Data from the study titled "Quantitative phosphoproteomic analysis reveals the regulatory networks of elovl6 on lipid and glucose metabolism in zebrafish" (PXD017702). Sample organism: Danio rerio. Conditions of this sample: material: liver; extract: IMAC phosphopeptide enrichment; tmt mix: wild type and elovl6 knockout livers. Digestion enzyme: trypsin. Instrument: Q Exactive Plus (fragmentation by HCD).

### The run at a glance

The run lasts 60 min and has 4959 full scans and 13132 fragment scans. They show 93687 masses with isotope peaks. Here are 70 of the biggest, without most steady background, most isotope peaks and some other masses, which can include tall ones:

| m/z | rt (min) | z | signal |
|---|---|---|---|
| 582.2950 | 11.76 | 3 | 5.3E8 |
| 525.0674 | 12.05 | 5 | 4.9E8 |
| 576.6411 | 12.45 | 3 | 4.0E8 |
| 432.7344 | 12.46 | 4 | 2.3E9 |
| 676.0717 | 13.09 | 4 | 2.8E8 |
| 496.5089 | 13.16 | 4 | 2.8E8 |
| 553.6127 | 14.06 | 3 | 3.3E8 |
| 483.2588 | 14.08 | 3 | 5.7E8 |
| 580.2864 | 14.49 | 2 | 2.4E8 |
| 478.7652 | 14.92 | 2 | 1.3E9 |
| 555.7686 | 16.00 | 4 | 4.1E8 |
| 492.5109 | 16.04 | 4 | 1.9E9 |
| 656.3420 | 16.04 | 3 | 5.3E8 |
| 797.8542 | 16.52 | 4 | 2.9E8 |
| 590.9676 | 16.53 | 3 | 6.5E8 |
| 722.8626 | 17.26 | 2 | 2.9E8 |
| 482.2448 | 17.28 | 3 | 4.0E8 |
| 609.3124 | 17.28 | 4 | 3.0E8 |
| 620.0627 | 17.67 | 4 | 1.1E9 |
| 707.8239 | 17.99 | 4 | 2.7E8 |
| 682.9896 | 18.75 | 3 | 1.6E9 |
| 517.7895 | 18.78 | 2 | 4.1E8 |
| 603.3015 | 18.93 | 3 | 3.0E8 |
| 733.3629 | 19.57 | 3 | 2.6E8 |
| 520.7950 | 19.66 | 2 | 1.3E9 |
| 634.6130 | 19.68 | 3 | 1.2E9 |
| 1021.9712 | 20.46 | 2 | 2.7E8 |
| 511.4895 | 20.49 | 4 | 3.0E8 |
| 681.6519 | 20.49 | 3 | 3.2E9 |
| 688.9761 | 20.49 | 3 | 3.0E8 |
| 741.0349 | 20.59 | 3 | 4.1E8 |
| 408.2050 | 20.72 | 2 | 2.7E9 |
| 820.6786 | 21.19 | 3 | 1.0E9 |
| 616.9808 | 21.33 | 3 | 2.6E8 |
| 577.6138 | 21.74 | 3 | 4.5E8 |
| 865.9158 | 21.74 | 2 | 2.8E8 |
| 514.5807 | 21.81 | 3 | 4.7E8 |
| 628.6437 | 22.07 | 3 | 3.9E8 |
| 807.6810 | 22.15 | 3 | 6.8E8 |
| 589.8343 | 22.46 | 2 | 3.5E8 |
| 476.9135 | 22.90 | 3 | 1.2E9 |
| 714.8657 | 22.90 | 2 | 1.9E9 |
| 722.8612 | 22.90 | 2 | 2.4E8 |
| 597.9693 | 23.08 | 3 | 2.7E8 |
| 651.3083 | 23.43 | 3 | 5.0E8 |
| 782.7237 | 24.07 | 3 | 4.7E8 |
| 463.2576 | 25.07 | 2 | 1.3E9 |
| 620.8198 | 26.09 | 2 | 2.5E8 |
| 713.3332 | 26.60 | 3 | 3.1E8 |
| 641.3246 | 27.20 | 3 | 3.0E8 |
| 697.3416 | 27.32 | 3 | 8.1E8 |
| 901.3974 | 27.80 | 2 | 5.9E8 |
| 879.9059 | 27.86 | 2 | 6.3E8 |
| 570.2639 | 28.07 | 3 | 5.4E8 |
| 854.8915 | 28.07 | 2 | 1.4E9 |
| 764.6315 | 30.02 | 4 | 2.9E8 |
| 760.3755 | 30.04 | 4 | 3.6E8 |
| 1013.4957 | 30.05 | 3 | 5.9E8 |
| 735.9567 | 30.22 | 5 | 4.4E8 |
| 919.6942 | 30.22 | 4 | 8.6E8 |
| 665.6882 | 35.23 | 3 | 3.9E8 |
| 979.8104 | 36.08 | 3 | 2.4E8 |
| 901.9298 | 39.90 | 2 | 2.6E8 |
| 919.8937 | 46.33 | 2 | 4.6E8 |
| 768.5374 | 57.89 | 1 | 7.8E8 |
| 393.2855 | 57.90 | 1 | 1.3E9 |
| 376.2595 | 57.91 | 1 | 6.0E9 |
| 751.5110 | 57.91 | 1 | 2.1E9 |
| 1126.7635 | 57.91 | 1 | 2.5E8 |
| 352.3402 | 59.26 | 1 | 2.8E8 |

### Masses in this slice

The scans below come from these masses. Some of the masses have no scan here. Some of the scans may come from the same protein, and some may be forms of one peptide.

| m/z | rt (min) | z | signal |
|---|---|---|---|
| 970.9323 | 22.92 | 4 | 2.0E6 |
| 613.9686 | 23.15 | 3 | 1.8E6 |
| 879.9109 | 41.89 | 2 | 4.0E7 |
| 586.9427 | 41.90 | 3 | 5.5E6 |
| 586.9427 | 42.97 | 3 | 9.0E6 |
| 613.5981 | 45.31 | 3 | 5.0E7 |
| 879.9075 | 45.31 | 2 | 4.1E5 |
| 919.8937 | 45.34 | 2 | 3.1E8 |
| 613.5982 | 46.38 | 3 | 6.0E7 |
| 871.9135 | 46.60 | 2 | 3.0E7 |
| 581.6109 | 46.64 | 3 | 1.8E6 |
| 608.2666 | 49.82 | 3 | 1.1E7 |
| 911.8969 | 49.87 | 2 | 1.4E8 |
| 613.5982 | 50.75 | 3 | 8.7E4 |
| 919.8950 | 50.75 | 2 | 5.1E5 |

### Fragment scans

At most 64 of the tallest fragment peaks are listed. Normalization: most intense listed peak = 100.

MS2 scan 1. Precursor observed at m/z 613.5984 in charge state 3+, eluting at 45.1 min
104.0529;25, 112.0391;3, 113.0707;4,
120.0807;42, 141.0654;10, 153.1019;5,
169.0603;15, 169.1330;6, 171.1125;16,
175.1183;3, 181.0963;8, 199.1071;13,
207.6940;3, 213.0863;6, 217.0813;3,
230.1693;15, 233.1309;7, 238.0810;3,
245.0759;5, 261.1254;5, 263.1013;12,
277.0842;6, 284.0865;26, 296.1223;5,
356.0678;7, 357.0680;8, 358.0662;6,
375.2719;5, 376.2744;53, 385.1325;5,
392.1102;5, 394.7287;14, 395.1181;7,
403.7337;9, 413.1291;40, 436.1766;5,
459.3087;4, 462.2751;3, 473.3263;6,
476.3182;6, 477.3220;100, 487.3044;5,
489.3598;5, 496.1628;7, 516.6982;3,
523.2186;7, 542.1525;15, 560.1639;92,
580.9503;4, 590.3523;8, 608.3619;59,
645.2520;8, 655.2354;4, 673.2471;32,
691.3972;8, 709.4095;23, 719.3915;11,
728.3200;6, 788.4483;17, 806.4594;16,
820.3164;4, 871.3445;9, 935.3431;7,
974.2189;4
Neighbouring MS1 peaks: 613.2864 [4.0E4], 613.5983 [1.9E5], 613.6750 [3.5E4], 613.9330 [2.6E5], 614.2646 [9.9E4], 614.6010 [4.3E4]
Sequence: (ac)-S(ph)GDEM(ox)IFDPTMTK(tmt)
Confidence: confident
Protein: Eukaryotic translation initiation factor 2 subunit 2 (eif2s2, Q6NY78)
Peaks accounted for: y1 376.2744; y2 477.3220; y3 608.3619; y4 709.4095; y5 806.4594; y5^2+ 403.7337; y2-H2O 459.3087; y3-H2O 590.3523; y4-H2O 691.3972; y5-H2O 788.4483; y5-H2O^2+ 394.7287; b2-H3PO4 169.0603; b3-H3PO4 284.0865; b4-H3PO4 413.1291; b5-H3PO4 560.1639; b6-H3PO4 673.2471; b7-H3PO4 820.3164; b8-H3PO4 935.3431; int. PT-CO 171.1125; int. PT-H2O 181.0963; int. PT 199.1071; int. DP 213.0863; int. DE-CO 217.0813; int. M(ox)I-CO 233.1309; int. DE 245.0759; int. M(ox)I 261.1254; int. FD 263.1013; int. EM(ox) 277.0842; int. DEM(ox) 392.1102; int. M(ox)IFD 523.2186; immonium M 104.0529; immonium F 120.0807; tag ion 230.1693

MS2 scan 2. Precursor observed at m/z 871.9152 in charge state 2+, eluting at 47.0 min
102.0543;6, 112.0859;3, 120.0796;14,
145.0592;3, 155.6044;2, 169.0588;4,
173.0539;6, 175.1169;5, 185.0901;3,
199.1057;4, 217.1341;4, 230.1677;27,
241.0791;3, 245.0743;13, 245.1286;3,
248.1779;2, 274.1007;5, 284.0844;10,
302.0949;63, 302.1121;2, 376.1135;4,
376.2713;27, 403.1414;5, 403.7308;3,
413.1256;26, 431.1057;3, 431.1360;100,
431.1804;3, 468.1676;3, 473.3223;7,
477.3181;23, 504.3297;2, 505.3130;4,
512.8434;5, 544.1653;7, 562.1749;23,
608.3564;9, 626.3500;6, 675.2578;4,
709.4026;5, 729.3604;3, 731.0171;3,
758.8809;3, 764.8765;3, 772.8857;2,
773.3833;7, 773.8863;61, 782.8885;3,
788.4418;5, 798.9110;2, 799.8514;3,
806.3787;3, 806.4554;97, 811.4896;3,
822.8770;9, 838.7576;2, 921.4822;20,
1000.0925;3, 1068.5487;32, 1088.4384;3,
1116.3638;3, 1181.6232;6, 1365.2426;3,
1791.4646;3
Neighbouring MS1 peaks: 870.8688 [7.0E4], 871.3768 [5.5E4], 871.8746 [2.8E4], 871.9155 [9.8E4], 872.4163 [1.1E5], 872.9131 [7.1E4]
Compared with scan 1, this peptide measures about 95.96 Da lighter. The peaks in common include that scan's y1, y2, y3, y4 and y5.
Sequence: (ac)-SGDEMIFDPTMTK(tmt)
Confidence: confident
Protein: Eukaryotic translation initiation factor 2 subunit 2 (eif2s2, Q6NY78)
Peaks accounted for: y1 376.2713; y2 477.3181; y3 608.3564; y4 709.4026; y5 806.4554; y6 921.4822; y7 1068.5487; y8 1181.6232; b3 302.0949; b4 431.1360; b5 562.1749; b6 675.2578; y5-H2O 788.4418; b2-H2O 169.0588; b3-H2O 284.0844; b4-H2O 413.1256; b5-H2O 544.1653; a1 102.0543; a3 274.1007; a4 403.1414; int. GD-CO 145.0592; int. GD 173.0539; int. PT 199.1057; int. MI-CO 217.1341; int. DE 245.0743; int. MI 245.1286; int. DEM 376.1135; immonium F 120.0796; tag ion 230.1677

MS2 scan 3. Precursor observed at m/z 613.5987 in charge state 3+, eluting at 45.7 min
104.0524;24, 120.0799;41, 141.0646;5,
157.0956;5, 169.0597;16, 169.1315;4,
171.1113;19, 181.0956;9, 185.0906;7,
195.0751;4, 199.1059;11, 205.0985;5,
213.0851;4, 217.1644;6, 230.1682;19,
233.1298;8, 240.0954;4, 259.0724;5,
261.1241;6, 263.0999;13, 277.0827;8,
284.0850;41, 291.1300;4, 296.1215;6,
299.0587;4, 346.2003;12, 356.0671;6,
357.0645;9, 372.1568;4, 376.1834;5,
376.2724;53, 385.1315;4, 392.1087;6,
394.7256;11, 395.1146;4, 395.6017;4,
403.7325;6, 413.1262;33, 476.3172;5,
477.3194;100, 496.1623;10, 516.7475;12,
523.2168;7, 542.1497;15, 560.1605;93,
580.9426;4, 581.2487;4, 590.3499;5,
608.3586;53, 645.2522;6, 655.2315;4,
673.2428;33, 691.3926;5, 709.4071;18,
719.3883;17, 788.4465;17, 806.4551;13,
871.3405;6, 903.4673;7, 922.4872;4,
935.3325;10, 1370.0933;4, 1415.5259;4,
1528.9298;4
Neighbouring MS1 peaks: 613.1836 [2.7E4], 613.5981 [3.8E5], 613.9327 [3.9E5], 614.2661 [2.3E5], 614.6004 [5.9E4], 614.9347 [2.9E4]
The same precursor as scan 1. Shared peaks include scan 1's y1, y2, y3, y4, y5 and y5^2+.
Sequence: (ac)-S(ph)GDEM(ox)IFDPTMTK(tmt)
Confidence: confident
Protein: Eukaryotic translation initiation factor 2 subunit 2 (eif2s2, Q6NY78)
Peaks accounted for: y1 376.2724; y2 477.3194; y3 608.3586; y4 709.4071; y5 806.4551; y5^2+ 403.7325; y3-H2O 590.3499; y4-H2O 691.3926; y4-H2O^2+ 346.2003; y5-H2O 788.4465; y5-H2O^2+ 394.7256; y6-H2O 903.4673; b2-H3PO4 169.0597; b3-H3PO4 284.0850; b4-H3PO4 413.1262; b5-H3PO4 560.1605; b6-H3PO4 673.2428; b8-H3PO4 935.3325; int. PT-CO 171.1113; int. PT-H2O 181.0956; int. DP-CO 185.0906; int. PT 199.1059; int. DP 213.0851; int. M(ox)I-CO 233.1298; int. EM(ox)-H2O 259.0724; int. M(ox)I 261.1241; int. FD 263.0999; int. EM(ox) 277.0827; int. IFD 376.1834; int. DEM(ox) 392.1087; int. M(ox)IFD 523.2168; immonium M 104.0524; immonium F 120.0799; tag ion 230.1682

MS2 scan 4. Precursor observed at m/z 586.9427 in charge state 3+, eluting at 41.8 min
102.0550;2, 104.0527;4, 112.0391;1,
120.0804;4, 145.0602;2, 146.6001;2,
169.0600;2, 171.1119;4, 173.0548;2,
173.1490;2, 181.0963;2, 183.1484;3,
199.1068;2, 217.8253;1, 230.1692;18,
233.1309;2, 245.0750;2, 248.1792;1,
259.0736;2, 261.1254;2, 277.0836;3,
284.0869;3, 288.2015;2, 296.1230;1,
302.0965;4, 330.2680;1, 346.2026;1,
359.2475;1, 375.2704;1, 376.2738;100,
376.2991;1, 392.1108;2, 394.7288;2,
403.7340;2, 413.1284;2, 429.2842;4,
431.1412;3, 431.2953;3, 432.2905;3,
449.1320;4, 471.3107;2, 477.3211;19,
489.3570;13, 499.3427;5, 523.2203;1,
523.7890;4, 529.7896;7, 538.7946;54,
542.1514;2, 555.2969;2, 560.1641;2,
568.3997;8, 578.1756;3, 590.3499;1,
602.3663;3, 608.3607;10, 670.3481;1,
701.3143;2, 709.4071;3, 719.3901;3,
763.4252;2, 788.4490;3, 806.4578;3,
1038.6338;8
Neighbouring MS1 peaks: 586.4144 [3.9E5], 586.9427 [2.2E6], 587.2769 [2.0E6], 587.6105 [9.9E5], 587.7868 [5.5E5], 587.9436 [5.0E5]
Compared with scan 2, the neutral mass is about 15.99 Da heavier. The peaks in common include scan 2's b3, b4, y1, y2, y3, y4 and y5. Shifted by that mass: scan 2's b5 to 578.1756.
Sequence: (ac)-SGDEM(ox)IFDPTMTK(tmt)
Confidence: confident
Protein: Eukaryotic translation initiation factor 2 subunit 2 (eif2s2, Q6NY78)
Peaks accounted for: y1 376.2738; y2 477.3211; y3 608.3607; y4 709.4071; y5 806.4578; y5^2+ 403.7340; b3 302.0965; b4 431.1412; b5 578.1756; y1-NH3 359.2475; y3-H2O 590.3499; y4-H2O^2+ 346.2026; y5-H2O 788.4490; y5-H2O^2+ 394.7288; b2-H2O 169.0600; b3-H2O 284.0869; b4-H2O 413.1284; b5-H2O 560.1641; a1 102.0550; int. GD-CO 145.0602; int. PT-CO 171.1119; int. GD 173.0548; int. PT-H2O 181.0963; int. PT 199.1068; int. M(ox)I-CO 233.1309; int. DE 245.0750; int. EM(ox)-H2O 259.0736; int. M(ox)I 261.1254; int. EM(ox) 277.0836; int. DEM(ox) 392.1108; int. GDEM(ox) 449.1320; int. M(ox)IFD 523.2203; immonium M 104.0527; immonium F 120.0804; tag ion 230.1692

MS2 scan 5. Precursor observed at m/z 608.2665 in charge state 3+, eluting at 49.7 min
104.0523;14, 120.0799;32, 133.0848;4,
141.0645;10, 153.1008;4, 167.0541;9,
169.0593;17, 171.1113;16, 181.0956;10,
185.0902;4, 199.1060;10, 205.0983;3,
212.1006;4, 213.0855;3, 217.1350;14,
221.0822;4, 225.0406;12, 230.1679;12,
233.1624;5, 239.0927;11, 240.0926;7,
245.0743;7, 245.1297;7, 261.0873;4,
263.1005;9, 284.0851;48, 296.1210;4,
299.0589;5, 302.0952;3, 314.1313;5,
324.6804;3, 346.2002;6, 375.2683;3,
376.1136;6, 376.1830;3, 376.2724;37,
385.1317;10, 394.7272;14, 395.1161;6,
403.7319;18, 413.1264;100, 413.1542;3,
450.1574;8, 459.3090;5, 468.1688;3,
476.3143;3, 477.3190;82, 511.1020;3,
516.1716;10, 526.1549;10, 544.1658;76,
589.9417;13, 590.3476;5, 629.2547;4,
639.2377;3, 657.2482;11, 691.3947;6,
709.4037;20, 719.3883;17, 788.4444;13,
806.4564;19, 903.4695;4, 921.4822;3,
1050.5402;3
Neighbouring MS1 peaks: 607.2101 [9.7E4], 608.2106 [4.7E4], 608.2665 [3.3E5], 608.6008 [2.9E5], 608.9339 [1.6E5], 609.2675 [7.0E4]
Against scan 1, the neutral mass is about 16.00 Da lighter. Shared peaks include scan 1's y1, y2, y4, y5 and y5^2+.
Sequence: (ac)-S(ph)GDEMIFDPTMTK(tmt)
Confidence: confident
Protein: Eukaryotic translation initiation factor 2 subunit 2 (eif2s2, Q6NY78)
Peaks accounted for: y1 376.2724; y2 477.3190; y4 709.4037; y5 806.4564; y5^2+ 403.7319; y6 921.4822; b4 511.1020; y2-H2O 459.3090; y3-H2O 590.3476; y4-H2O 691.3947; y4-H2O^2+ 346.2002; y5-H2O 788.4444; y5-H2O^2+ 394.7272; y6-H2O 903.4695; y7-H2O 1050.5402; b2-H3PO4 169.0593; b3-H3PO4 284.0851; b4-H3PO4 413.1264; b5-H3PO4 544.1658; b6-H3PO4 657.2482; int. PT-CO 171.1113; int. PT-H2O 181.0956; int. DP-CO 185.0902; int. PT 199.1060; int. DP 213.0855; int. MI-CO 217.1350; int. DE 245.0743; int. MI 245.1297; int. EM 261.0873; int. FD 263.1005; int. DPT-H2O 296.1210; int. GDE 302.0952; int. DPT 314.1313; int. DEM 376.1136; int. IFD 376.1830; immonium M 104.0523; immonium F 120.0799; tag ion 230.1679

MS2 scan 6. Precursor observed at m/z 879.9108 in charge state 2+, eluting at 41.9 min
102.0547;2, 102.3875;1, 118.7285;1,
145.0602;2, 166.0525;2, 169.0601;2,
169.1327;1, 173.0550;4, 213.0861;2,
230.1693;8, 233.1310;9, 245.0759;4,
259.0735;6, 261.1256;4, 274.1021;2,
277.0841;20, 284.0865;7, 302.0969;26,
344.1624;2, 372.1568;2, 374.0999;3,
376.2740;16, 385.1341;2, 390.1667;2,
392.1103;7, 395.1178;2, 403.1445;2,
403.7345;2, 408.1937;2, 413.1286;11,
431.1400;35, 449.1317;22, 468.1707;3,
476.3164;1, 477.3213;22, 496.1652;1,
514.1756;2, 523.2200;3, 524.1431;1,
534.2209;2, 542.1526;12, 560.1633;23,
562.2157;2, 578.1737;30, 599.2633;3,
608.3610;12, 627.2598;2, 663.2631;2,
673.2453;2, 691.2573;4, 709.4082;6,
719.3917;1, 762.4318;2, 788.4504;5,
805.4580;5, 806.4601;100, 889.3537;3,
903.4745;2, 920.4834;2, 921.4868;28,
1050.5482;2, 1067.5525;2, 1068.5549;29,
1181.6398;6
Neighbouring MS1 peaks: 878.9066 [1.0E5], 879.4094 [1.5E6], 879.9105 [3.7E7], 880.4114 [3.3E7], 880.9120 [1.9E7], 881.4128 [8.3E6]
The same neutral mass as scan 4, in a different charge state and at about the same time. The peaks in common include scan 4's b3, b4, b5, y1, y2, y3, y4 and y5.
Sequence: (ac)-SGDEM(ox)IFDPTMTK(tmt)
Confidence: confident
Protein: Eukaryotic translation initiation factor 2 subunit 2 (eif2s2, Q6NY78)
Peaks accounted for: y1 376.2740; y2 477.3213; y3 608.3610; y4 709.4082; y5 806.4601; y6 921.4868; y7 1068.5549; y8 1181.6398; b3 302.0969; b4 431.1400; b5 578.1737; b6 691.2573; y5-H2O 788.4504; y6-H2O 903.4745; y7-H2O 1050.5482; b2-H2O 169.0601; b3-H2O 284.0865; b4-H2O 413.1286; b5-CH4SO 514.1756; b5-H2O 560.1633; b6-CH4SO 627.2598; b6-H2O 673.2453; b8-CH4SO 889.3537; a1 102.0547; a3 274.1021; a4 403.1445; a6 663.2631; int. GD-CO 145.0602; int. GD 173.0550; int. DP 213.0861; int. M(ox)I-CO 233.1310; int. DE 245.0759; int. EM(ox)-H2O 259.0735; int. M(ox)I 261.1256; int. EM(ox) 277.0841; int. EM(ox)I-H2O 372.1568; int. DEM(ox)-H2O 374.0999; int. EM(ox)I 390.1667; int. DEM(ox) 392.1103; int. M(ox)IF 408.1937; int. GDEM(ox) 449.1317; int. M(ox)IFD 523.2200; tag ion 230.1693

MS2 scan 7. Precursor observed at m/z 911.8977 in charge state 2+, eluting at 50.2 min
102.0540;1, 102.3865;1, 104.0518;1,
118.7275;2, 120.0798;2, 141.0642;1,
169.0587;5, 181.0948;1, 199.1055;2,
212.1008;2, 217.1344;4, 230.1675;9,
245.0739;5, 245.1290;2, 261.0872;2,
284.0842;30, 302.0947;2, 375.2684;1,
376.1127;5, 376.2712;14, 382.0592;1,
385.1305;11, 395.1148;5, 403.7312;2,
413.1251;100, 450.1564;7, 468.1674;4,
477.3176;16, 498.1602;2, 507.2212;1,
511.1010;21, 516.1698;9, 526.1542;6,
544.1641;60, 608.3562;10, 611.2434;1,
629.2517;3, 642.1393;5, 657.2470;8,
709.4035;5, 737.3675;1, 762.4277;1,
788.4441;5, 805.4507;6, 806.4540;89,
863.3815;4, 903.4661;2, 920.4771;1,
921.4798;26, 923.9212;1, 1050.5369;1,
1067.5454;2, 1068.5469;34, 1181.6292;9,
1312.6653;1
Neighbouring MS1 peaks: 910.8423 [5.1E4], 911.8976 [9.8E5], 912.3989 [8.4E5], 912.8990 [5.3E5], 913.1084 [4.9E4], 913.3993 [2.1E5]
Same neutral mass as scan 5, in a different charge state and at about the same time. The peaks in common include scan 5's b4, y1, y2, y4, y5 and y6.
Sequence: (ac)-S(ph)GDEMIFDPTMTK(tmt)
Confidence: confident
Protein: Eukaryotic translation initiation factor 2 subunit 2 (eif2s2, Q6NY78)
Peaks accounted for: y1 376.2712; y2 477.3176; y3 608.3562; y4 709.4035; y5 806.4540; y6 921.4798; y7 1068.5469; y8 1181.6292; y9 1312.6653; b3 382.0592; b4 511.1010; b5 642.1393; y5-H2O 788.4441; y6-H2O 903.4661; y7-H2O 1050.5369; b2-H3PO4 169.0587; b3-H3PO4 284.0842; b4-H3PO4 413.1251; b5-H3PO4 544.1641; b6-H3PO4 657.2470; int. PT-H2O 181.0948; int. PT 199.1055; int. MI-CO 217.1344; int. DE 245.0739; int. MI 245.1290; int. EM 261.0872; int. GDE 302.0947; int. DEM 376.1127; int. MIFD 507.2212; immonium E 102.0540; immonium M 104.0518; immonium F 120.0798; tag ion 230.1675

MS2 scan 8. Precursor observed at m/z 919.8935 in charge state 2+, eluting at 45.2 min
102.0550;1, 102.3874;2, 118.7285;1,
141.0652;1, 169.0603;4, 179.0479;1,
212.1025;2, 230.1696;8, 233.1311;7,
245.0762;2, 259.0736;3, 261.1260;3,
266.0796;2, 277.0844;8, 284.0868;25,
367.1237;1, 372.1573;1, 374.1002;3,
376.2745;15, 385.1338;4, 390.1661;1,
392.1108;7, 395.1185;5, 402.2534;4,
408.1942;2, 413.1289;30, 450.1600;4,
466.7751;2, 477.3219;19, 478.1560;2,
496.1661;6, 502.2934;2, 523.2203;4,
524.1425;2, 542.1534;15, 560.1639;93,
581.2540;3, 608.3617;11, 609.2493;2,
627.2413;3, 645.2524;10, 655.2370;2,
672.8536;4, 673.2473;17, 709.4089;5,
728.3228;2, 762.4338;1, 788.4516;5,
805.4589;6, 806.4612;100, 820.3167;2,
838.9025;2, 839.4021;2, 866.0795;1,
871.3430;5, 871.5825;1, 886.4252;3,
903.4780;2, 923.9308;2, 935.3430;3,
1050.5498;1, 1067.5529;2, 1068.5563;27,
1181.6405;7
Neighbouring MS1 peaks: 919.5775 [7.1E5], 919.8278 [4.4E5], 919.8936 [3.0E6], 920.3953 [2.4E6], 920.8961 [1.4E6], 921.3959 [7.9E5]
The same neutral mass as scan 1, in a different charge state and at about the same time. The peaks in common include that scan's y1, y2, y3, y4 and y5.
Sequence: (ac)-S(ph)GDEM(ox)IFDPTMTK(tmt)
Confidence: confident
Protein: Eukaryotic translation initiation factor 2 subunit 2 (eif2s2, Q6NY78)
Peaks accounted for: y1 376.2745; y2 477.3219; y3 608.3617; y4 709.4089; y5 806.4612; y7 1068.5563; y8 1181.6405; y5-H2O 788.4516; y6-H2O 903.4780; y7-H2O 1050.5498; b2-H3PO4 169.0603; b3-H3PO4 284.0868; b4-H3PO4 413.1289; b5-H3PO4 560.1639; b6-H3PO4 673.2473; b7-H3PO4 820.3167; b8-H3PO4 935.3430; int. M(ox)I-CO 233.1311; int. DE 245.0762; int. EM(ox)-H2O 259.0736; int. M(ox)I 261.1260; int. EM(ox) 277.0844; int. EM(ox)I-H2O 372.1573; int. DEM(ox)-H2O 374.1002; int. EM(ox)I 390.1661; int. DEM(ox) 392.1108; int. M(ox)IF 408.1942; int. M(ox)IFD 523.2203; immonium E 102.0550; tag ion 230.1696

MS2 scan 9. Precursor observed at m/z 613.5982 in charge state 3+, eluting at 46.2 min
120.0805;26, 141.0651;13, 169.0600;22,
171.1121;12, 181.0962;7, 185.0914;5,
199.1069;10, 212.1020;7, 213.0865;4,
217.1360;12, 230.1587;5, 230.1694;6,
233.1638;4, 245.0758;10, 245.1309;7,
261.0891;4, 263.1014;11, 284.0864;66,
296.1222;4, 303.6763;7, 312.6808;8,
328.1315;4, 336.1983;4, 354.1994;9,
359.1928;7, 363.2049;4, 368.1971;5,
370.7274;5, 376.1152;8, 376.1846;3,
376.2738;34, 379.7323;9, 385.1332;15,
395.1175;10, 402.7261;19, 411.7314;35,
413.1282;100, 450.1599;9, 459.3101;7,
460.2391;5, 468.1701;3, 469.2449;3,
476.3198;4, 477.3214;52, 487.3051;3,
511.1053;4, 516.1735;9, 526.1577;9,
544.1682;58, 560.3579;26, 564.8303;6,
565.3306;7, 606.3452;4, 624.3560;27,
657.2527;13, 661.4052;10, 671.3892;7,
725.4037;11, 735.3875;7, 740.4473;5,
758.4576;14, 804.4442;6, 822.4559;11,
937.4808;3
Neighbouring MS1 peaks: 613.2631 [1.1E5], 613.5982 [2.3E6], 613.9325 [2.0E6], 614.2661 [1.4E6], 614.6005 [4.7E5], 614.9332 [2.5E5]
Relative to scan 7, this peptide measures about 15.99 Da heavier. The peaks in common include that scan's b4, y1 and y2. Moved by the same mass: that scan's y3 to 624.3560, y4 to 725.4037, y5 to 822.4559, y6 to 937.4808.
Sequence: (ac)-S(ph)GDEMIFDPTM(ox)TK(tmt)
Confidence: confident
Protein: Eukaryotic translation initiation factor 2 subunit 2 (eif2s2, Q6NY78)
Peaks accounted for: y1 376.2738; y2 477.3214; y3 624.3560; y3^2+ 312.6808; y4 725.4037; y4^2+ 363.2049; y5 822.4559; y5^2+ 411.7314; y6 937.4808; y6^2+ 469.2449; b4 511.1053; y2-H2O 459.3101; y2-H2O^2+ 230.1587; y3-CH4SO 560.3579; y3-H2O 606.3452; y3-H2O^2+ 303.6763; y4-CH4SO 661.4052; y4-H2O^2+ 354.1994; y5-CH4SO 758.4576; y5-H2O 804.4442; y5-CH4SO^2+ 379.7323; y5-H2O^2+ 402.7261; y6-H2O^2+ 460.2391; b2-H3PO4 169.0600; b3-H3PO4 284.0864; b4-H3PO4 413.1282; b5-H3PO4 544.1682; b6-H3PO4 657.2527; int. PT-CO 171.1121; int. PT-H2O 181.0962; int. DP-CO 185.0914; int. PT 199.1069; int. DP 213.0865; int. MI-CO 217.1360; int. DE 245.0758; int. MI 245.1309; int. EM 261.0891; int. FD 263.1014; int. DEM 376.1152; int. IFD 376.1846; immonium F 120.0805; tag ion 230.1694

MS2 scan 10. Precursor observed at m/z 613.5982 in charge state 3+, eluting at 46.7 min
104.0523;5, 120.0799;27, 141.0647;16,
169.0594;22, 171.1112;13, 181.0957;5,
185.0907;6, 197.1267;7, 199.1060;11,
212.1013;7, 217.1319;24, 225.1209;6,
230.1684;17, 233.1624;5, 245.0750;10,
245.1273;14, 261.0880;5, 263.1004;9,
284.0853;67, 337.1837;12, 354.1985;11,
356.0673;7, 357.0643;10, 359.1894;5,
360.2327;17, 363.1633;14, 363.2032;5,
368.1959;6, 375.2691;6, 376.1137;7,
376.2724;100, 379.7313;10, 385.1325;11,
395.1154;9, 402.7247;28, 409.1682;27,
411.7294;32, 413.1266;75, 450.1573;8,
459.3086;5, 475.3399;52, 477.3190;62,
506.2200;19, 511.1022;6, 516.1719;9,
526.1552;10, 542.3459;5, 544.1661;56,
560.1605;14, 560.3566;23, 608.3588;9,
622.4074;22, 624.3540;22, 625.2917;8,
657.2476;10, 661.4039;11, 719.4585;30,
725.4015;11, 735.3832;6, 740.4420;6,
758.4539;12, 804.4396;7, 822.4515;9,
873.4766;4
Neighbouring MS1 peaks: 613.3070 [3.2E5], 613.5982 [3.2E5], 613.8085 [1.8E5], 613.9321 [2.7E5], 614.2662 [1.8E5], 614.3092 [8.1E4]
The same precursor as scan 9. Recurring here: that scan's b4, y1, y2, y3, y4, y4^2+, y5 and y5^2+.
Sequence: (ac)-S(ph)GDEMIFDPTM(ox)TK(tmt)
Confidence: confident
Protein: Eukaryotic translation initiation factor 2 subunit 2 (eif2s2, Q6NY78)
Peaks accounted for: y1 376.2724; y2 477.3190; y3 624.3540; y4 725.4015; y4^2+ 363.2032; y5 822.4515; y5^2+ 411.7294; b4 511.1022; y2-H2O 459.3086; y3-CH4SO 560.3566; y4-CH4SO 661.4039; y4-H2O^2+ 354.1985; y5-CH4SO 758.4539; y5-H2O 804.4396; y5-CH4SO^2+ 379.7313; y5-H2O^2+ 402.7247; y6-CH4SO 873.4766; b2-H3PO4 169.0594; b3-H3PO4 284.0853; b4-H3PO4 413.1266; b5-H3PO4 544.1661; b6-H3PO4 657.2476; int. PT-CO 171.1112; int. PT-H2O 181.0957; int. PT 199.1060; int. DE 245.0750; int. MI 245.1273; int. EM 261.0880; int. FD 263.1004; int. DEM 376.1137; immonium M 104.0523; immonium F 120.0799; tag ion 230.1684

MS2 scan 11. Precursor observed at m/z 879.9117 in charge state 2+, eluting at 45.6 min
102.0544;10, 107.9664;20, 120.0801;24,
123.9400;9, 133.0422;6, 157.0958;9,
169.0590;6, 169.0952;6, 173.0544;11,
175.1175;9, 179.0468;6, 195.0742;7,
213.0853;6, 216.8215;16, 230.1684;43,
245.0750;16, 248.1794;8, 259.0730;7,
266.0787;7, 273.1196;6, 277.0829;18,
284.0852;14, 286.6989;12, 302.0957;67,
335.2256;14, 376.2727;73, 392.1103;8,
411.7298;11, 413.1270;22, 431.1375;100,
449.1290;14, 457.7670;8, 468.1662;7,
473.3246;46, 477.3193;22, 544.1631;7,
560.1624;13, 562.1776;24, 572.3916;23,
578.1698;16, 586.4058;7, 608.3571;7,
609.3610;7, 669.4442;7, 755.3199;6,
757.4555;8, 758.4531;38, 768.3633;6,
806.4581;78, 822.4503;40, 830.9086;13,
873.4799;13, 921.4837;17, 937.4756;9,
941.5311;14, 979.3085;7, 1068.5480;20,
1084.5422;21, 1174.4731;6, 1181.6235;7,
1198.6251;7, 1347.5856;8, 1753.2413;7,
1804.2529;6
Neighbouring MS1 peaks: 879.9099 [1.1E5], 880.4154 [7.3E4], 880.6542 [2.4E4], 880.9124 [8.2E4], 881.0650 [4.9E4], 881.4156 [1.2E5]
Same precursor as scan 6, but 4 min later. Shared peaks include scan 6's b5, y1, y2, y3, y5, y6, y7 and y8.
Sequence: (ac)-SGDEM(ox)IFDPTMTK(tmt)
Confidence: confident
Protein: Eukaryotic translation initiation factor 2 subunit 2 (eif2s2, Q6NY78)
Peaks accounted for: y1 376.2727; y2 477.3193; y3 608.3571; y5 806.4581; y6 921.4837; y7 1068.5480; y8 1181.6235; b3 302.0957; b4 431.1375; b5 578.1698; b2-H2O 169.0590; b3-H2O 284.0852; b4-H2O 413.1270; b5-H2O 560.1624; a1 102.0544; int. GD 173.0544; int. DP 213.0853; int. DE 245.0750; int. EM(ox)-H2O 259.0730; int. EM(ox) 277.0829; int. DEM(ox) 392.1103; int. GDEM(ox) 449.1290; immonium F 120.0801; tag ion 230.1684

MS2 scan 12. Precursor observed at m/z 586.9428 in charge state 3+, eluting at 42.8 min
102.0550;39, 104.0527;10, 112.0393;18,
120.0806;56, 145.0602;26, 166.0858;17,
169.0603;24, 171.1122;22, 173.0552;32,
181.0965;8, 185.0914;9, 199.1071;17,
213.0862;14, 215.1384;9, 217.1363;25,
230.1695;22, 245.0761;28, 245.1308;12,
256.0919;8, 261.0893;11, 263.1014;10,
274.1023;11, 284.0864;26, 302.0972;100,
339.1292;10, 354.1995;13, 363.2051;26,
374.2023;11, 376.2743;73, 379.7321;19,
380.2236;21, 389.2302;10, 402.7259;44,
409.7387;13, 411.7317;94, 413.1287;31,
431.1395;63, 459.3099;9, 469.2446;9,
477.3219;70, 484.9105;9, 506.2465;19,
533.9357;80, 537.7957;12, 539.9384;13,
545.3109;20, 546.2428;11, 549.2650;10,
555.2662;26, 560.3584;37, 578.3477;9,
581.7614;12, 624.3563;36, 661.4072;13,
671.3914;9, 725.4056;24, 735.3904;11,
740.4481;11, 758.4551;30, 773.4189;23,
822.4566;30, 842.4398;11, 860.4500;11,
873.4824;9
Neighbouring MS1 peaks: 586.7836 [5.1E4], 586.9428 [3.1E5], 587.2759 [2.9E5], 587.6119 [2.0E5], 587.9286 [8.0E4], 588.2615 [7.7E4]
Same precursor as scan 4. A modification may sit on another residue here, which would move the fragments between the two sites. Shared peaks include scan 4's b3, b4, y1 and y2.
Sequence: (ac)-SGDEMIFDPTM(ox)TK(tmt)
Confidence: confident
Protein: Eukaryotic translation initiation factor 2 subunit 2 (eif2s2, Q6NY78)
Peaks accounted for: y1 376.2743; y2 477.3219; y3 624.3563; y4 725.4056; y4^2+ 363.2051; y5 822.4566; y5^2+ 411.7317; y6^2+ 469.2446; b3 302.0972; b4 431.1395; y2-H2O 459.3099; y3-CH4SO 560.3584; y4-CH4SO 661.4072; y4-H2O^2+ 354.1995; y5-CH4SO 758.4551; y5-CH4SO^2+ 379.7321; y5-H2O^2+ 402.7259; y6-CH4SO 873.4824; b2-H2O 169.0603; b3-H2O 284.0864; b4-H2O 413.1287; a1 102.0550; a3 274.1023; int. GD-CO 145.0602; int. PT-CO 171.1122; int. GD 173.0552; int. PT-H2O 181.0965; int. DP-CO 185.0914; int. PT 199.1071; int. DP 213.0862; int. MI-CO 217.1363; int. DE 245.0761; int. MI 245.1308; int. EM 261.0893; int. FD 263.1014; immonium M 104.0527; immonium F 120.0806; tag ion 230.1695

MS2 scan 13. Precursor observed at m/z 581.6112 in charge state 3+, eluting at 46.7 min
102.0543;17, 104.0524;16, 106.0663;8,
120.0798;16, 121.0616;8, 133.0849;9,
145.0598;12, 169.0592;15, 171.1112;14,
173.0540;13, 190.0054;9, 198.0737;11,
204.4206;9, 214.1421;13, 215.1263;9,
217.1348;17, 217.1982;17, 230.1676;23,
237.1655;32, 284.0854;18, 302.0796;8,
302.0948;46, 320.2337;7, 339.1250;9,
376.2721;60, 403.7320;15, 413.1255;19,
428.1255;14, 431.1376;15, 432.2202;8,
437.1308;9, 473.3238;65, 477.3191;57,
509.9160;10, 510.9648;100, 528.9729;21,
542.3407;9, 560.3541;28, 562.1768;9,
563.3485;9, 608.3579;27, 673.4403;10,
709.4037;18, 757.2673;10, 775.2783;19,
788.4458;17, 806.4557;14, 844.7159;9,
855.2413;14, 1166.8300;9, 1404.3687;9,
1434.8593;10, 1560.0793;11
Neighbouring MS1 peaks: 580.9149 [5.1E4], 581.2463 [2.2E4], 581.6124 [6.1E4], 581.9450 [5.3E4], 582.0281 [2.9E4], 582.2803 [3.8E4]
Same neutral mass as scan 2, at another charge and at about the same time. The peaks in common include scan 2's b3, b4, b5, y1, y2, y3, y4 and y5.
Sequence: (ac)-SGDEMIFDPTMTK(tmt)
Confidence: confident
Protein: Eukaryotic translation initiation factor 2 subunit 2 (eif2s2, Q6NY78)
Peaks accounted for: y1 376.2721; y2 477.3191; y3 608.3579; y4 709.4037; y5 806.4557; y5^2+ 403.7320; b3 302.0948; b4 431.1376; b5 562.1768; y5-H2O 788.4458; b2-H2O 169.0592; b3-H2O 284.0854; b4-H2O 413.1255; a1 102.0543; immonium M 104.0524; immonium F 120.0798; tag ion 230.1676

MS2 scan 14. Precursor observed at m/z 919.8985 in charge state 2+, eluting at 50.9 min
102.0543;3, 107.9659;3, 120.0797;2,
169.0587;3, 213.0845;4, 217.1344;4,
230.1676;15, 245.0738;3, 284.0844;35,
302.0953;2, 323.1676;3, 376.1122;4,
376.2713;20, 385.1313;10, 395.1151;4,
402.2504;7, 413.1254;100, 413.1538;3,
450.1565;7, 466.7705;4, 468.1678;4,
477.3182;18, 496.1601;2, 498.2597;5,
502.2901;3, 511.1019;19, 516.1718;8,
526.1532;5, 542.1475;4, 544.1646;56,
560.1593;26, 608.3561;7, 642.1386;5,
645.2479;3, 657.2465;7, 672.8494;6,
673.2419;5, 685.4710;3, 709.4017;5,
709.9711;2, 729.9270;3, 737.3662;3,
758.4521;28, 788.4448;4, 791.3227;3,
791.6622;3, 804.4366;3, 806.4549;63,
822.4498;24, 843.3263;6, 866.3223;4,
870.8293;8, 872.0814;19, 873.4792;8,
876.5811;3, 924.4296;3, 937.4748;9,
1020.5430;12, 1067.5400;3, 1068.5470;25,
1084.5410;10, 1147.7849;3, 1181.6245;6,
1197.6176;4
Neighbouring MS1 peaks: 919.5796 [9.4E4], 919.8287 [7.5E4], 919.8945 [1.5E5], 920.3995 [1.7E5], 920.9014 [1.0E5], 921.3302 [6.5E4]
Same neutral mass as scan 3, in a different charge state, but 5 min later. Recurring here: that scan's y1, y2, y3, y4 and y5.
Sequence: (ac)-S(ph)GDEM(ox)IFDPTMTK(tmt)
Confidence: fairly confident
Protein: Eukaryotic translation initiation factor 2 subunit 2 (eif2s2, Q6NY78)
Peaks accounted for: y1 376.2713; y2 477.3182; y3 608.3561; y4 709.4017; y5 806.4549; y7 1068.5470; y8 1181.6245; b4 511.1019; y5-H2O 788.4448; b2-H3PO4 169.0587; b3-H3PO4 284.0844; b4-H3PO4 413.1254; b5-H3PO4 560.1593; b6-H3PO4 673.2419; int. DP 213.0845; int. DE 245.0738; int. GDE 302.0953; immonium E 102.0543; immonium F 120.0797; tag ion 230.1676

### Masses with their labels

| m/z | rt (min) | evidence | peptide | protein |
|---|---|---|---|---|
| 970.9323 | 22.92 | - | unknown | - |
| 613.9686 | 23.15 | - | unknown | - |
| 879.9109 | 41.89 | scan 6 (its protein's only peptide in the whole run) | (ac)-SGDEM(ox)IFDPTMTK(tmt) | eif2s2 (rests on one peptide) |
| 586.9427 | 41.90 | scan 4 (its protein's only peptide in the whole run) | (ac)-SGDEM(ox)IFDPTMTK(tmt) | eif2s2 (rests on one peptide) |
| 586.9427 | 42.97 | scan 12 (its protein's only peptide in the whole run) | (ac)-SGDEMIFDPTM(ox)TK(tmt) | eif2s2 (rests on one peptide) |
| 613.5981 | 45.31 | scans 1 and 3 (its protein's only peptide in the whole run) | (ac)-S(ph)GDEM(ox)IFDPTMTK(tmt) | eif2s2 (rests on one peptide) |
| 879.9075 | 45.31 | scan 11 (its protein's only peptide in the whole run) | (ac)-SGDEM(ox)IFDPTMTK(tmt) | eif2s2 (rests on one peptide) |
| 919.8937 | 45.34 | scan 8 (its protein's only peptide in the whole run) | (ac)-S(ph)GDEM(ox)IFDPTMTK(tmt) | eif2s2 (rests on one peptide) |
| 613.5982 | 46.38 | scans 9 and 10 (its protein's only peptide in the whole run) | (ac)-S(ph)GDEMIFDPTM(ox)TK(tmt) | eif2s2 (rests on one peptide) |
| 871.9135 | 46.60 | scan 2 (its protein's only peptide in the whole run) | (ac)-SGDEMIFDPTMTK(tmt) | eif2s2 (rests on one peptide) |
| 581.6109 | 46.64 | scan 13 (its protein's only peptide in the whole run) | (ac)-SGDEMIFDPTMTK(tmt) | eif2s2 (rests on one peptide) |
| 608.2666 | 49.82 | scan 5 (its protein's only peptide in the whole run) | (ac)-S(ph)GDEMIFDPTMTK(tmt) | eif2s2 (rests on one peptide) |
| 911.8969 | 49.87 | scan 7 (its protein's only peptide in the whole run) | (ac)-S(ph)GDEMIFDPTMTK(tmt) | eif2s2 (rests on one peptide) |
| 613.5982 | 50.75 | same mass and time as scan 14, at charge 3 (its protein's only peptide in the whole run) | (ac)-S(ph)GDEM(ox)IFDPTMTK(tmt) | eif2s2 (rests on one peptide) |
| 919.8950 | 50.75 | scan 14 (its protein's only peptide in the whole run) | (ac)-S(ph)GDEM(ox)IFDPTMTK(tmt) | eif2s2 (rests on one peptide) |